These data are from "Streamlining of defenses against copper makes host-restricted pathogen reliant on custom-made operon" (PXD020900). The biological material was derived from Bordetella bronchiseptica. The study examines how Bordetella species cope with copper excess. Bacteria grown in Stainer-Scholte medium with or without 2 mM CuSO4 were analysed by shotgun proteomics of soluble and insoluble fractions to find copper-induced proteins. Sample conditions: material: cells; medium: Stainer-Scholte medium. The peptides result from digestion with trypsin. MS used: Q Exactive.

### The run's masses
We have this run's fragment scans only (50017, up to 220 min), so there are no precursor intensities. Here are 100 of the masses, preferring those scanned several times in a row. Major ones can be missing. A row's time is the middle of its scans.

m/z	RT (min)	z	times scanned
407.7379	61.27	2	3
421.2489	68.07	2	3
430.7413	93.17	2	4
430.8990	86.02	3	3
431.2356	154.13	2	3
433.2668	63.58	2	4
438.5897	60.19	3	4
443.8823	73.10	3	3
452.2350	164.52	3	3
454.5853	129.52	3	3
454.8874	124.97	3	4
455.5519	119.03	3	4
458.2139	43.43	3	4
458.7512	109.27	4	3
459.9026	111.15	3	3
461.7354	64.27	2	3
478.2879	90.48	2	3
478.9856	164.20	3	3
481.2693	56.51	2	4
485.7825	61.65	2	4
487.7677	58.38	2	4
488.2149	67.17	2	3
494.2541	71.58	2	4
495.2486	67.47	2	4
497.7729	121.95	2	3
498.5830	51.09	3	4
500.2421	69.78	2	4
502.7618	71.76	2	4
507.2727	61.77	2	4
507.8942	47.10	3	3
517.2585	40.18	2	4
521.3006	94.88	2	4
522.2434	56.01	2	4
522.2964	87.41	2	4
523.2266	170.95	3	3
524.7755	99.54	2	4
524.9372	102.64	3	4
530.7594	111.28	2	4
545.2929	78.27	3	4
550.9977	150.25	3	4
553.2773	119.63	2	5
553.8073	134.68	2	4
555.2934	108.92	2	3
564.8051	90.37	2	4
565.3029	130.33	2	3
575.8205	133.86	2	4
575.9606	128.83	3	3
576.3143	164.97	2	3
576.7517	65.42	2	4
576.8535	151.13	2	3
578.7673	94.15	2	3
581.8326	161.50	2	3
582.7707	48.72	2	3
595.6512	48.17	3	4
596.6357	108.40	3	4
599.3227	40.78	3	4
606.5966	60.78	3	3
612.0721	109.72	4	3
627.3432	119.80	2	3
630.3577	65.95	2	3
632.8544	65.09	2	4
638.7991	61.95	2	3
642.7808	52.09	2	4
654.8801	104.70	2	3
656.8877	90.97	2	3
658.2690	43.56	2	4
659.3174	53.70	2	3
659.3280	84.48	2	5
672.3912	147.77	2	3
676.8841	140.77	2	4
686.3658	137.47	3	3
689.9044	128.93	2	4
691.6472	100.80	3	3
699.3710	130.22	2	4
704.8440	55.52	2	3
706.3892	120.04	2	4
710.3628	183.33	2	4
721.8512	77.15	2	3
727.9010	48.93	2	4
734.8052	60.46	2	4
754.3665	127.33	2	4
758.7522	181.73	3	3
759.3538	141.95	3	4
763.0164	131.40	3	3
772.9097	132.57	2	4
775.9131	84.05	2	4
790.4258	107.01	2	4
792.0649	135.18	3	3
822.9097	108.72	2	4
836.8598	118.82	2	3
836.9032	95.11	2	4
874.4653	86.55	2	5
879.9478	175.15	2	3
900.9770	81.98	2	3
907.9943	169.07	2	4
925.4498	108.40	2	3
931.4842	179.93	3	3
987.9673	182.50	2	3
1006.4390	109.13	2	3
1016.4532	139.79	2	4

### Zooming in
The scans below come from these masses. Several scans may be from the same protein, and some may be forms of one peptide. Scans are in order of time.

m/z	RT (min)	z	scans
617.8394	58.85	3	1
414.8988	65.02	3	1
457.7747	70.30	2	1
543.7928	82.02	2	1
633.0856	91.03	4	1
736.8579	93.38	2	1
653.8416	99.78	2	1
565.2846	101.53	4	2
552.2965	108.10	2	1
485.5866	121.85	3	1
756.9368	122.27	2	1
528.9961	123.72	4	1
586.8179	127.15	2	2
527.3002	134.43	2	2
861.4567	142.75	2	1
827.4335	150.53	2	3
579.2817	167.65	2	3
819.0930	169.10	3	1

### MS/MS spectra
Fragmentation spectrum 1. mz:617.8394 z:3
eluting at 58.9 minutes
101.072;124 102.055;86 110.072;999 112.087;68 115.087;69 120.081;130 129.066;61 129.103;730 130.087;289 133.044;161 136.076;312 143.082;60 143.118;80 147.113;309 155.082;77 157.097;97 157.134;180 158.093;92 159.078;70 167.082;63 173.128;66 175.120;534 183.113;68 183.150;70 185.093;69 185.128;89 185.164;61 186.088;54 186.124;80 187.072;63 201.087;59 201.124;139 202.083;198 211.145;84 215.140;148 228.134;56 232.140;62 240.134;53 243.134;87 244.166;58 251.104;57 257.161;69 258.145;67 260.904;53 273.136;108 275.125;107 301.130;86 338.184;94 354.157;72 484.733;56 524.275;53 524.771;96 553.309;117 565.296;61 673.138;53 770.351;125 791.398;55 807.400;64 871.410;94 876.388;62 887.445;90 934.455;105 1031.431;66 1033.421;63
Peaks accounted for: nothing assigned
Ranking: unidentified

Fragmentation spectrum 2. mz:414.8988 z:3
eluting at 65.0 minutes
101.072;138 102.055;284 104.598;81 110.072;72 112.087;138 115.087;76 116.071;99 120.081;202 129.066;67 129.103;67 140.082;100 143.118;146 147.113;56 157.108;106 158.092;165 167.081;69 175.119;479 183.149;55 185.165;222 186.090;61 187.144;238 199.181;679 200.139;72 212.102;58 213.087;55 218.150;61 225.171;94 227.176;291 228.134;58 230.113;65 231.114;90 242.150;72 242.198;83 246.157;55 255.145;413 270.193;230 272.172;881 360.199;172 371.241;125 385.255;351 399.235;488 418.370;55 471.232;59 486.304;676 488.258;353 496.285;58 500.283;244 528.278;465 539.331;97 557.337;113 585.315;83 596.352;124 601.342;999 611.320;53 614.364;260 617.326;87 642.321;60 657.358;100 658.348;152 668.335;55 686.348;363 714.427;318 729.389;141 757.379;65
Peaks accounted for: y2 at 272.17 | y4 at 486.30 | b3 at 399.24 | y1 at 175.12 | b4 at 528.28 | y2-NH3 at 255.15 | b6 at 686.35 | y3 at 385.26 | imm. E at 102.06 | y6 at 614.36 | a4 at 500.28 | b2 at 270.19 | y1-NH3 at 158.09 | a7 at 729.39 | imm. R-NH3 at 112.09 | internal GA-CO at 101.07 | a3 at 371.24 | y6-H2O at 596.35 | y5 at 557.34 | y1-H2O at 157.11 | y5-H2O at 539.33 | a2 at 242.20 | internal GA at 129.07 | internal TGA at 230.11 | b7 at 757.38 | internal TGA-H2O at 212.10 | b6-H2O at 668.34 | b5-H2O at 611.32
Ranking:
- RLEETGATLPR, firm
Source protein: Phosphoenolpyruvate carboxykinase [GTP] (pckG, Q7WJQ9)
Likely interfering peptide: ILLQNAR [z=2] - b2 at 227.18 | y2 at 246.16 | y3 at 360.20 | y4 at 488.26 | y5 at 601.34 | y6 at 714.43

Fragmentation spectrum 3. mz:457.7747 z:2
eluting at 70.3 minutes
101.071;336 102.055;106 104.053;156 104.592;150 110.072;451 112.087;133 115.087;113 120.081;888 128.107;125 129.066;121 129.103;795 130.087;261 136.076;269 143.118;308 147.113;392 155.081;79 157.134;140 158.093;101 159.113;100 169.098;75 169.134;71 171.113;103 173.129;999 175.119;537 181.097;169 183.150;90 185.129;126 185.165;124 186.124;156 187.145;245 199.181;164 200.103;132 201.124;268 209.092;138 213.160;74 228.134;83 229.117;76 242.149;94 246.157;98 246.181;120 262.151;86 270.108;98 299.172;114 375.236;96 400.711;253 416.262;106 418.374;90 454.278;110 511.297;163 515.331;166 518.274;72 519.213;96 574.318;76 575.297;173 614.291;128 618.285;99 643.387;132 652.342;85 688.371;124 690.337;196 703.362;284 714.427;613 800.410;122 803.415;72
Peaks accounted for: a2 at 173.13 | y6 at 714.43 | y1 at 175.12 | imm. Q at 101.07 | b2 at 201.12 | y4 at 515.33 | imm. R-NH3 at 112.09 | y5 at 643.39 | internal VAQ at 299.17 | y3 at 416.26 | y1-NH3 at 158.09
Ranking:
- TVAQVLQR, firm
Source protein: Site-specific recombinase, phage integrase family (L490_1993, A0ABR4RCP3)

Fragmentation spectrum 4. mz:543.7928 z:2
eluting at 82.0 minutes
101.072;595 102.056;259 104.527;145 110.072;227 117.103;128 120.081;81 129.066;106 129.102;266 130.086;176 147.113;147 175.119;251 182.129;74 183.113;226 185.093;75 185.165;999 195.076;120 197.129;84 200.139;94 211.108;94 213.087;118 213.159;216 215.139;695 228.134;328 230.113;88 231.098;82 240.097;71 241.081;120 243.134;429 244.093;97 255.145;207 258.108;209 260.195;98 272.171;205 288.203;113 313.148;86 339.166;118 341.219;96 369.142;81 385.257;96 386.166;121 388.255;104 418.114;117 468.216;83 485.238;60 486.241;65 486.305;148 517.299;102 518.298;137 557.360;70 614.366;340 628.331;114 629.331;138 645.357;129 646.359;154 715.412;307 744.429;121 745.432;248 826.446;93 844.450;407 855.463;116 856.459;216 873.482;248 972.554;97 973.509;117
Against scan 2, the neutral mass is about 156.10 Da lighter. Recurring here: that scan's y1, y2, y3, y4 and y6. Moved by the same mass: scan 2's b3 to 243.13 (b2 here).
Peaks accounted for: a2 at 215.14 | b2 at 243.13 | y8 at 844.45 | y6 at 614.37 | y7 at 715.41 | imm. E at 102.06 | y1 at 175.12 | y2-NH3 at 255.15 | y2 at 272.17 | y4 at 486.31 | y9 at 973.51 | y3 at 385.26 | y8-H2O at 826.45 | internal TGA at 230.11
Ranking:
- LEETGATLPR, firm
Source protein: Phosphoenolpyruvate carboxykinase [GTP] (pckG, Q7WJQ9)
Likely interfering peptide: IVQVQEQLK [z=2] - y1 at 147.11 | b2 at 213.16 | y2 at 260.20 | b3 at 341.22 | y3 at 388.26 | y4 at 517.30 | y5 at 645.36 | y6 at 744.43

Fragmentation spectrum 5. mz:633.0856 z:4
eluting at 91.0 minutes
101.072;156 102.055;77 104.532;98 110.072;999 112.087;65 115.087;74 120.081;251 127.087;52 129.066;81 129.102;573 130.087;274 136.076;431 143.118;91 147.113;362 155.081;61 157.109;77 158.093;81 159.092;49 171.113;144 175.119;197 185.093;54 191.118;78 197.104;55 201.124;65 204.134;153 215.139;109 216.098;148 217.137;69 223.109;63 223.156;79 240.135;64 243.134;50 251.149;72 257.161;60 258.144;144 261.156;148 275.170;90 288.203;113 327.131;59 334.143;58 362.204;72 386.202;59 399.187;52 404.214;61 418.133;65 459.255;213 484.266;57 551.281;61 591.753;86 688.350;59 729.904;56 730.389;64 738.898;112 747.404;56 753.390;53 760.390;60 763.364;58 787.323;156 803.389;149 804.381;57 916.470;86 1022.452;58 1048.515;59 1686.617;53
Peaks accounted for: imm. H at 110.07 | y1-H2O at 129.10 | y1 at 147.11 | y1-NH3 at 130.09 | y5 at 459.26 | imm. Q at 101.07 | y2 at 204.13 | y8 at 803.39 | internal TGG at 216.10 | y3 at 261.16 | internal SVA at 258.14 | b15^2 at 738.90 | y9 at 916.47 | imm. E at 102.06 | y4 at 362.20 | imm. R-NH3 at 112.09 | b15-NH3^2 at 730.39 | internal SVA-H2O at 240.14
Ranking:
- RPGARPELPSVATGSHIDTQPTGGK, good
Source protein: Amidase, hydantoinase/carbamoylase family (L490_1668, A0ABR4RC27)

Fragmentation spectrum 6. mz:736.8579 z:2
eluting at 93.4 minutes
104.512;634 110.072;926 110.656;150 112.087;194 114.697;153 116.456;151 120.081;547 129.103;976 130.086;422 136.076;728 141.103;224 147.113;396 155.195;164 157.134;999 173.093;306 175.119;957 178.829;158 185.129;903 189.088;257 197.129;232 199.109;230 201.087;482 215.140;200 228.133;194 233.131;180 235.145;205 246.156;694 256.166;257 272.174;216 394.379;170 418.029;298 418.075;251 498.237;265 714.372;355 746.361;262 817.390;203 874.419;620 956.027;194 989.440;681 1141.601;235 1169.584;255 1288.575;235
Peaks accounted for: a2 at 157.13 | y1 at 175.12 | imm. H at 110.07 | b2 at 185.13 | y2 at 246.16 | y9 at 989.44 | y8 at 874.42 | imm. F at 120.08 | internal AE at 201.09 | internal AT at 173.09 | y4 at 498.24 | y6 at 746.36 | b3 at 256.17 | y12 at 1288.58 | y7 at 817.39 | imm. R-NH3 at 112.09
Ranking:
- AIAEVDGATFHDAR, firm
Source protein: Site-specific recombinase, phage integrase family (L490_1993, A0ABR4RCP3)

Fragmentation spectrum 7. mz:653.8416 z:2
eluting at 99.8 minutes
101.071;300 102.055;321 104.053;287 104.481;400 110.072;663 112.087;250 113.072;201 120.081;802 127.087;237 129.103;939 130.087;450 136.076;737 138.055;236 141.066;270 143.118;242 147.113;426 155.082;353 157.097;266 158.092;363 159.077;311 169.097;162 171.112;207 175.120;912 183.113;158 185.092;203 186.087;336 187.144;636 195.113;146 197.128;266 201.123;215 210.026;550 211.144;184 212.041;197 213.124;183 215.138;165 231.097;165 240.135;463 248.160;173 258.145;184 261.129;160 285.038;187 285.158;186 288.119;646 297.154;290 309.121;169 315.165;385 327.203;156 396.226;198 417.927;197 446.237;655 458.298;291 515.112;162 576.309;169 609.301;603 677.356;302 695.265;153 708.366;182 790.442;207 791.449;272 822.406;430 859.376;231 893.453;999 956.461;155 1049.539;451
Peaks accounted for: y8 at 893.45 | y1 at 175.12 | imm. Y at 136.08 | y4 at 446.24 | y5 at 609.30 | b3-H2O at 240.14 | y10 at 1049.54 | y7 at 822.41 | b4 at 315.17 | y1-NH3 at 158.09 | b2 at 159.08 | b4-H2O at 297.15 | b2-H2O at 141.07 | imm. R-NH3 at 112.09 | b5-H2O at 396.23 | internal VAN at 285.16 | b3 at 258.15 | y6 at 708.37 | internal VGVA at 327.20
Ranking:
- GTVGVANVYPSSR, firm
Source protein: Amidase, hydantoinase/carbamoylase family (L490_1668, A0ABR4RC27)

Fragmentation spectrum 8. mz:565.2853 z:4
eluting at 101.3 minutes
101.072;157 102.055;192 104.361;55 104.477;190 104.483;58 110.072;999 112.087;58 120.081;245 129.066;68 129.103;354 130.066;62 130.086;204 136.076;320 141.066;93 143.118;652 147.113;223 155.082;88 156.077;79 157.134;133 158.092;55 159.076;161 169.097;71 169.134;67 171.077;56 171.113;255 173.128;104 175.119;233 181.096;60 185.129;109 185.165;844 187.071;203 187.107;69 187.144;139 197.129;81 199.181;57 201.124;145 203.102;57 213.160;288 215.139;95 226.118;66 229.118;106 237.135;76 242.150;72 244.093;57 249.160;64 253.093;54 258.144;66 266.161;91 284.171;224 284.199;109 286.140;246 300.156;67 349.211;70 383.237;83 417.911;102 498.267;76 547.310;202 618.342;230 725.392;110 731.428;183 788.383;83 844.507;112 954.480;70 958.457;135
Peaks accounted for: nothing assigned
Ranking: unassigned

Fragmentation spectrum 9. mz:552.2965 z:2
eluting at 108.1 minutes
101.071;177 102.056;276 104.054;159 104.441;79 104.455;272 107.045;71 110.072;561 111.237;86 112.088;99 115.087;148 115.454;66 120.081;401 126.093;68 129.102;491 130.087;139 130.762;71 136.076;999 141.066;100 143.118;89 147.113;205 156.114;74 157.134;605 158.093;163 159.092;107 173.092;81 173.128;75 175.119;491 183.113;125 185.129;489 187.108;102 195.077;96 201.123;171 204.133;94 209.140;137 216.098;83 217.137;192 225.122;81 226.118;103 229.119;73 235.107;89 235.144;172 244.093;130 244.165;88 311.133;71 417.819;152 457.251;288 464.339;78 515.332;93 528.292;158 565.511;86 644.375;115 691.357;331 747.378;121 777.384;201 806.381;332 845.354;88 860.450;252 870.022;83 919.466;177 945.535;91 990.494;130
Peaks accounted for: imm. Y at 136.08 | a2 at 157.13 | y1 at 175.12 | b2 at 185.13 | y7 at 806.38 | y6 at 691.36 | y4 at 457.25 | imm. Q at 101.07 | y8 at 919.47 | y1-NH3 at 158.09 | y5 at 528.29 | imm. R-NH3 at 112.09
Ranking:
- IALDYAPQGR, firm
Source protein: Amidase, hydantoinase/carbamoylase family (L490_1668, A0ABR4RC27)

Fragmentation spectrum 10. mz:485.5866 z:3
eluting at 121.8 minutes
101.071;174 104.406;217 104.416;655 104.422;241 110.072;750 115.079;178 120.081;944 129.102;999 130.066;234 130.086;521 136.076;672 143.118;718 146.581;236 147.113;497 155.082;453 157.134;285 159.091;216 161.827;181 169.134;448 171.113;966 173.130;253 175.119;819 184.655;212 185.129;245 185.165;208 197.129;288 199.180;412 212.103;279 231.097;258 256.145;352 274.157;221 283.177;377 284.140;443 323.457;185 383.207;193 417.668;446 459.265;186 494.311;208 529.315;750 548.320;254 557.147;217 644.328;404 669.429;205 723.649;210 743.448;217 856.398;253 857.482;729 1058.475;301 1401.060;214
Peaks accounted for: b2 at 171.11 | imm. F at 120.08 | y1 at 175.12 | imm. H at 110.07 | a2 at 143.12 | y5 at 644.33 | y9 at 1058.48 | y7 at 856.40 | imm. Q at 101.07
Ranking:
- VALLDSPDGFQHR, fair
Source protein: HipA-like protein (L490_2543, A0ABR4RDS2), if the peptide is right

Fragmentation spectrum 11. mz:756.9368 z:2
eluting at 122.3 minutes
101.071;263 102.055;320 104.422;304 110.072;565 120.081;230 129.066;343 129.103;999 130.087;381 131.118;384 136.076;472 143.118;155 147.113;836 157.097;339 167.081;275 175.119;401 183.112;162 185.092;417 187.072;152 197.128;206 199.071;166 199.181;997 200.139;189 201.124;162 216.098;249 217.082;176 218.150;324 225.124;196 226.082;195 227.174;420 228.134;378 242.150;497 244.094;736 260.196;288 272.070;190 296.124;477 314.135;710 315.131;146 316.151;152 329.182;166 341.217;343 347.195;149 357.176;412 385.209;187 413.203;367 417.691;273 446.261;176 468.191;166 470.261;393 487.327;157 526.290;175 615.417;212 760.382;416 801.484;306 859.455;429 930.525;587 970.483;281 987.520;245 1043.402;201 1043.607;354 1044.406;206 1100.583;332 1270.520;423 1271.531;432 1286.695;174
Peaks accounted for: y1-H2O at 129.10 | a2 at 199.18 | y1 at 147.11 | y9 at 930.53 | b2 at 227.17 | internal LNE at 357.18 | b4 at 470.26 | y1-NH3 at 130.09 | internal AGV at 228.13 | y10 at 1043.61 | b3 at 341.22 | imm. E at 102.06 | y8 at 801.48 | y2 at 260.20 | y6 at 615.42 | y12 at 1286.70 | y5 at 487.33
Ranking:
- LLNEIEADKAGVIK, firm
Source protein: Biotin carboxyl carrier protein of acetyl-CoA carboxylase (accB_2, A0ABR4RJ91)

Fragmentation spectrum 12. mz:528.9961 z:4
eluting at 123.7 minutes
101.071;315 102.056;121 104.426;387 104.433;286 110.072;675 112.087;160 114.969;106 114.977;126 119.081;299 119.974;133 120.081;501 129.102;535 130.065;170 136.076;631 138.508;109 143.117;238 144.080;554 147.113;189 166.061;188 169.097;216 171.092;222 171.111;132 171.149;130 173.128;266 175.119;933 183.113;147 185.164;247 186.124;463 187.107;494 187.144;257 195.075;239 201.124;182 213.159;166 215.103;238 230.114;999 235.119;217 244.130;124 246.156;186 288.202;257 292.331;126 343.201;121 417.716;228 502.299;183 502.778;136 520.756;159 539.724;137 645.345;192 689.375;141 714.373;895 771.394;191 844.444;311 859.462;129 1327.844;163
Peaks accounted for: nothing assigned
Ranking: unidentified

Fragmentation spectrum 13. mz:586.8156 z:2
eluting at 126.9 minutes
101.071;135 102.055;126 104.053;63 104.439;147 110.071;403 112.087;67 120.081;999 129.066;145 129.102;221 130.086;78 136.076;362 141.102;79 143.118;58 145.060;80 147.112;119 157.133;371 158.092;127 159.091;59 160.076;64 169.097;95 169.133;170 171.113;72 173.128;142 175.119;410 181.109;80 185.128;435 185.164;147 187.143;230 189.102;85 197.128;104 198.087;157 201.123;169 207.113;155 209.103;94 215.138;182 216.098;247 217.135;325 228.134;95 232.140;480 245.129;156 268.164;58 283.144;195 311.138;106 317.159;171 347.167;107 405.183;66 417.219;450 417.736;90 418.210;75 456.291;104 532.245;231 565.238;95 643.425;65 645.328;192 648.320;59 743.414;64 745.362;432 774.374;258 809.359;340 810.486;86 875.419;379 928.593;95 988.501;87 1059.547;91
Peaks accounted for: y2 at 232.14 | y4 at 417.22 | b2 at 185.13 | y1 at 175.12 | y8 at 875.42 | a2 at 157.13 | y7 at 774.37 | y5 at 532.25 | y6 at 645.33 | imm. Q at 101.07 | y1-NH3 at 158.09 | imm. E at 102.06 | y10 at 1059.55 | y9 at 988.50 | imm. R-NH3 at 112.09
Ranking:
- LALTELDGQGR, firm
Source protein: Amidase, hydantoinase/carbamoylase family (L490_1668, A0ABR4RC27)

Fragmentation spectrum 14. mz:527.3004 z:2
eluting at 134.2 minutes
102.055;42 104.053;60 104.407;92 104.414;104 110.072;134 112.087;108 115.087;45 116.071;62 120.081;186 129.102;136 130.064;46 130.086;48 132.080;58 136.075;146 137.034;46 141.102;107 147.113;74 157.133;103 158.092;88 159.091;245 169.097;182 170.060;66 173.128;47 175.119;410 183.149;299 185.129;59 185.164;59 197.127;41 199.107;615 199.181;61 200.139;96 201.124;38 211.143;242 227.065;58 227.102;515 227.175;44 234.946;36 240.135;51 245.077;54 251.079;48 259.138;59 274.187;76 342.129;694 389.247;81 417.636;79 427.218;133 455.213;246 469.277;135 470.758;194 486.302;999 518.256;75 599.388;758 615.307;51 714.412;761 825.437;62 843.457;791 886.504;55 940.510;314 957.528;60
Peaks accounted for: y4 at 486.30 | y7 at 843.46 | y6 at 714.41 | y5 at 599.39 | internal PED at 342.13 | internal PE-CO at 199.11 | internal PE at 227.10 | y1 at 175.12 | y8 at 940.51 | a2 at 183.15 | b4 at 455.21 | b2 at 211.14 | y8^2 at 470.76 | y4-NH3 at 469.28 | a4 at 427.22 | imm. R-NH3 at 112.09 | y1-NH3 at 158.09 | y3 at 389.25 | y7-H2O at 825.44 | y2-NH3 at 259.14 | internal ED-H2O at 227.07 | internal ED at 245.08 | imm. E at 102.06
Ranking:
- LPEDLPLTR, firm
Source protein: Phosphoenolpyruvate carboxykinase [GTP] (pckG, Q7WJQ9)

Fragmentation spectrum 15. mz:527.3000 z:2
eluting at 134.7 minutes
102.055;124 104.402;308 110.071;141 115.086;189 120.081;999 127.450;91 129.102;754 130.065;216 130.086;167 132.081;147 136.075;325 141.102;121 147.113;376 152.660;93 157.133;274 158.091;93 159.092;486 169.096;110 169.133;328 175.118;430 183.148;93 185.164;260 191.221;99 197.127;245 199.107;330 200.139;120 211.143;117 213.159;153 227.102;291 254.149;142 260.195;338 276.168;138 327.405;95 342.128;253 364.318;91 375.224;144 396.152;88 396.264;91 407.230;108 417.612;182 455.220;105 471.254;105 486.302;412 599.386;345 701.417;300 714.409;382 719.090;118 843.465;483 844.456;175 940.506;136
The same precursor as scan 14. Recurring here: that scan's b2, b4, y1, y4, y5, y6, y7 and y8.
Peaks accounted for: y7 at 843.47 | y1 at 175.12 | y4 at 486.30 | y6 at 714.41 | y5 at 599.39 | internal PED at 342.13 | y2 at 276.17 | y8 at 940.51 | imm. E at 102.06 | b2 at 211.14 | b4 at 455.22 | a2 at 183.15 | y1-NH3 at 158.09
Ranking:
- LPEDLPLTR, firm
Source protein: Phosphoenolpyruvate carboxykinase [GTP] (pckG, Q7WJQ9)

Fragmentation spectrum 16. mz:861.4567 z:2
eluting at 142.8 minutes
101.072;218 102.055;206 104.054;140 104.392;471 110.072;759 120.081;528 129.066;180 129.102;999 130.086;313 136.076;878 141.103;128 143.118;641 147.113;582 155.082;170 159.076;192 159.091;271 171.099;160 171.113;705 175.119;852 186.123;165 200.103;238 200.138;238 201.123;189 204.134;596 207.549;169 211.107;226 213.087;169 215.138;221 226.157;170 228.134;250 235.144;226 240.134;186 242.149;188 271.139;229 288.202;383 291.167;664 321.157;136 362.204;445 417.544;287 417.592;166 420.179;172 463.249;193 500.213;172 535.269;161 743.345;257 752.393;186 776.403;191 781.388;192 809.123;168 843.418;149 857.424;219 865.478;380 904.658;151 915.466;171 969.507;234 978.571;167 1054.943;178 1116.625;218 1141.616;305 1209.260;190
Peaks accounted for: nothing assigned
Ranking: none found

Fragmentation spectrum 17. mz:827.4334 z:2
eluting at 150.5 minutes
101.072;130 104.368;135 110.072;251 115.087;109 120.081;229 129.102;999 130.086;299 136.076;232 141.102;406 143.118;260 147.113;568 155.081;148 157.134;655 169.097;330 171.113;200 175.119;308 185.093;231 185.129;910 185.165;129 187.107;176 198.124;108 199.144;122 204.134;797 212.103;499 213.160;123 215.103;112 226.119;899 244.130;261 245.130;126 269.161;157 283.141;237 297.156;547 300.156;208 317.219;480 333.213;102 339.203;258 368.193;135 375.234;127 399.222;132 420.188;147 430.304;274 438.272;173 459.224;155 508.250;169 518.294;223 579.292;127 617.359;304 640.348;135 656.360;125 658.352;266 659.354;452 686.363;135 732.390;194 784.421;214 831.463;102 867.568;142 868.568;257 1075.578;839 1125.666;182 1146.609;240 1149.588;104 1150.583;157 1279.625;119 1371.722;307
Peaks accounted for: y1-H2O at 129.10 | internal PGA at 226.12 | y10 at 1075.58 | y1 at 147.11 | internal PGAA at 297.16 | a2 at 141.10 | b2 at 169.10 | y14 at 1371.72 | y6 at 617.36 | y1-NH3 at 130.09 | y11 at 1146.61 | b3 at 283.14 | imm. F at 120.08 | y5 at 518.29 | y7 at 732.39 | b6 at 508.25 | internal PFVD at 459.22 | b5-NH3 at 420.19 | y14^2 at 686.36 | imm. Q at 101.07 | b7 at 579.29 | y3 at 333.21 | y8 at 831.46
Ranking:
- APNPGAAPFVDVGQSVK, firm
Source protein: Biotin carboxyl carrier protein of acetyl-CoA carboxylase (accB_2, A0ABR4RJ91)
Likely interfering peptide: ALVDKEQPQLVILGK [z=2] - b2 at 185.13 | y2 at 204.13 | y3 at 317.22 | b4 at 399.22 | y4 at 430.30 | b6 at 656.36 | b7 at 784.42 | y8 at 867.57

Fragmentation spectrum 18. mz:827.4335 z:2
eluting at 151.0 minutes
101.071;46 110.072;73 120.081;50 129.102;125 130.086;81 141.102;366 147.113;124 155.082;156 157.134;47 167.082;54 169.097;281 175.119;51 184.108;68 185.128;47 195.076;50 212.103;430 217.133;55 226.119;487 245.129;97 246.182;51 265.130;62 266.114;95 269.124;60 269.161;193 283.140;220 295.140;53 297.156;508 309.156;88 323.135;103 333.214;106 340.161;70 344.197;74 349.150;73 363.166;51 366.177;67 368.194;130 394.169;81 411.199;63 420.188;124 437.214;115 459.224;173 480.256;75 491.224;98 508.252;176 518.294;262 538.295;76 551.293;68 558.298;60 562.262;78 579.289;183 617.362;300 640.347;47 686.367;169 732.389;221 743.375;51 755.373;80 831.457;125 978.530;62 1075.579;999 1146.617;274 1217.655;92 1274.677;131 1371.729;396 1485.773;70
Same precursor as scan 17. The peaks in common include scan 17's y5, y6, y7, y8, y10, y11, y14 and y14^2.
Peaks accounted for: y10 at 1075.58 | internal PGAA at 297.16 | internal PGA at 226.12 | internal PN at 212.10 | y14 at 1371.73 | a2 at 141.10 | y6 at 617.36 | b2 at 169.10 | y11 at 1146.62 | y5 at 518.29 | y7 at 732.39 | b3 at 283.14 | b7 at 579.29 | b6 at 508.25 | internal PFVD at 459.22 | y14^2 at 686.37 | internal PG at 155.08 | y13 at 1274.68 | y1-H2O at 129.10 | y8 at 831.46 | y1 at 147.11 | b5-NH3 at 420.19 | b5 at 437.21 | y3 at 333.21 | b6-NH3 at 491.22 | internal PF at 245.13 | b3-NH3 at 266.11 | y12 at 1217.66 | internal PNP at 309.16 | y1-NH3 at 130.09 | b7-NH3 at 562.26 | y10^2 at 538.30 | a6 at 480.26 | internal PFV at 344.20 | internal NPGA at 340.16 | y15 at 1485.77 | internal PN-CO at 184.11 | a7 at 551.29 | internal PNPG at 366.18 | b3-H2O at 265.13 | y9 at 978.53 | internal NPG at 269.12 | internal PF-CO at 217.13 | y2 at 246.18 | b4-NH3 at 363.17 | imm. F at 120.08 | imm. Q at 101.07
Ranking:
- APNPGAAPFVDVGQSVK, firm
Source protein: Biotin carboxyl carrier protein of acetyl-CoA carboxylase (accB_2, A0ABR4RJ91)

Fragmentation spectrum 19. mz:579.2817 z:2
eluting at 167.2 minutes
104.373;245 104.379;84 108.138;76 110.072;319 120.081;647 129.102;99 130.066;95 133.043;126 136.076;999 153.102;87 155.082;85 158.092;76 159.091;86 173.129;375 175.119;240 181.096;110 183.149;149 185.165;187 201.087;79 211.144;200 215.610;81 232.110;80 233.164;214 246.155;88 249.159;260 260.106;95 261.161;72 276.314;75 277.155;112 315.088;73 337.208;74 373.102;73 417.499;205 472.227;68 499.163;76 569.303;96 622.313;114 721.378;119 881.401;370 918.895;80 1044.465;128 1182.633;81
Peaks accounted for: imm. Y at 136.08 | imm. F at 120.08 | y6 at 881.40 | a2 at 249.16 | y1 at 175.12 | y7 at 1044.47 | imm. C(cam) at 133.04 | y5 at 721.38 | y4 at 622.31 | b2 at 277.16 | internal C[Carbamidomethyl]V at 260.11 | imm. W at 159.09 | internal C[Carbamidomethyl]V-CO at 232.11 | y1-NH3 at 158.09
Ranking:
- IYC[Carbamidomethyl]VNWFR, firm
Source protein: Phosphoenolpyruvate carboxykinase [GTP] (pckG, Q7WJQ9)

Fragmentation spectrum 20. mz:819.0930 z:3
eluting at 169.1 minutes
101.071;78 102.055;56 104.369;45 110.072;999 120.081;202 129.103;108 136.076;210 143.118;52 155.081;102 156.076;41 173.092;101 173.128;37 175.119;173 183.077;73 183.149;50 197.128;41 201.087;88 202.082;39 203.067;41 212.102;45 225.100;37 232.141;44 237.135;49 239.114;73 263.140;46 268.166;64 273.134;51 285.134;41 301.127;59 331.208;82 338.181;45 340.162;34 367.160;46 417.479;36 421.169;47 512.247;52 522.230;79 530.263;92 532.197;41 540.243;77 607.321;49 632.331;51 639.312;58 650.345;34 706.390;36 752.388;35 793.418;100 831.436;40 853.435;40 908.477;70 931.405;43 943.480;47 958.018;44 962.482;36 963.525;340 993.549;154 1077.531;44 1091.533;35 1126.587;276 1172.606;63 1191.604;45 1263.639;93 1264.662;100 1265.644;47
Peaks accounted for: nothing assigned
Ranking: not identified

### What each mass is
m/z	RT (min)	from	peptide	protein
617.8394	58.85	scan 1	unlabelled	-
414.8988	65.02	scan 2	RLEETGATLPR	pckG
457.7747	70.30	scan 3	TVAQVLQR	Site-specific recombinase, phage integrase family (A0ABR4RCP3)
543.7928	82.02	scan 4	LEETGATLPR	pckG
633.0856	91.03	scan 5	RPGARPELPSVATGSHIDTQPTGGK	Amidase, hydantoinase/carbamoylase family (A0ABR4RC27)
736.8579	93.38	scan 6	AIAEVDGATFHDAR	Site-specific recombinase, phage integrase family (A0ABR4RCP3)
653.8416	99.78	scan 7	GTVGVANVYPSSR	Amidase, hydantoinase/carbamoylase family (A0ABR4RC27)
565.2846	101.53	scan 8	unlabelled	-
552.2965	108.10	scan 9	IALDYAPQGR	Amidase, hydantoinase/carbamoylase family (A0ABR4RC27)
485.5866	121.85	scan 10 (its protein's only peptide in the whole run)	VALLDSPDGFQHR (uncertain)	HipA-like protein (A0ABR4RDS2), if the peptide is right (rests on one peptide)
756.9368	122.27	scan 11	LLNEIEADKAGVIK	Biotin carboxyl carrier protein of acetyl-CoA carboxylase (A0ABR4RJ91)
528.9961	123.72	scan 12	unlabelled	-
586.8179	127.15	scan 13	LALTELDGQGR	Amidase, hydantoinase/carbamoylase family (A0ABR4RC27)
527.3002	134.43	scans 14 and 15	LPEDLPLTR	pckG
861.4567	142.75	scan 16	unlabelled	-
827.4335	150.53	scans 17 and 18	APNPGAAPFVDVGQSVK	Biotin carboxyl carrier protein of acetyl-CoA carboxylase (A0ABR4RJ91)
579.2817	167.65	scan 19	IYC[Carbamidomethyl]VNWFR	pckG
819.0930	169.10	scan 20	unlabelled	-

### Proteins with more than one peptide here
- Scans 2, 4, 14, 15 and 19: 4 peptides of Phosphoenolpyruvate carboxykinase [GTP] (pckG, Q7WJQ9). These scans cover residues 496-514 and 601-609 of its 618 residues.
- Scans 3 and 6: 2 peptides of Site-specific recombinase, phage integrase family (L490_1993, A0ABR4RCP3). These scans cover residues 55-62 and 272-285 of its 329 residues.
- Scans 5, 7, 9 and 13: 4 peptides of Amidase, hydantoinase/carbamoylase family (L490_1668, A0ABR4RC27). These scans cover residues 35-45, 71-95 and 255-277 of its 420 residues.
- Scans 11, 17 and 18: 2 peptides of Biotin carboxyl carrier protein of acetyl-CoA carboxylase (accB_2, A0ABR4RJ91). These scans cover residues 87-103 and 116-129 of its 149 residues.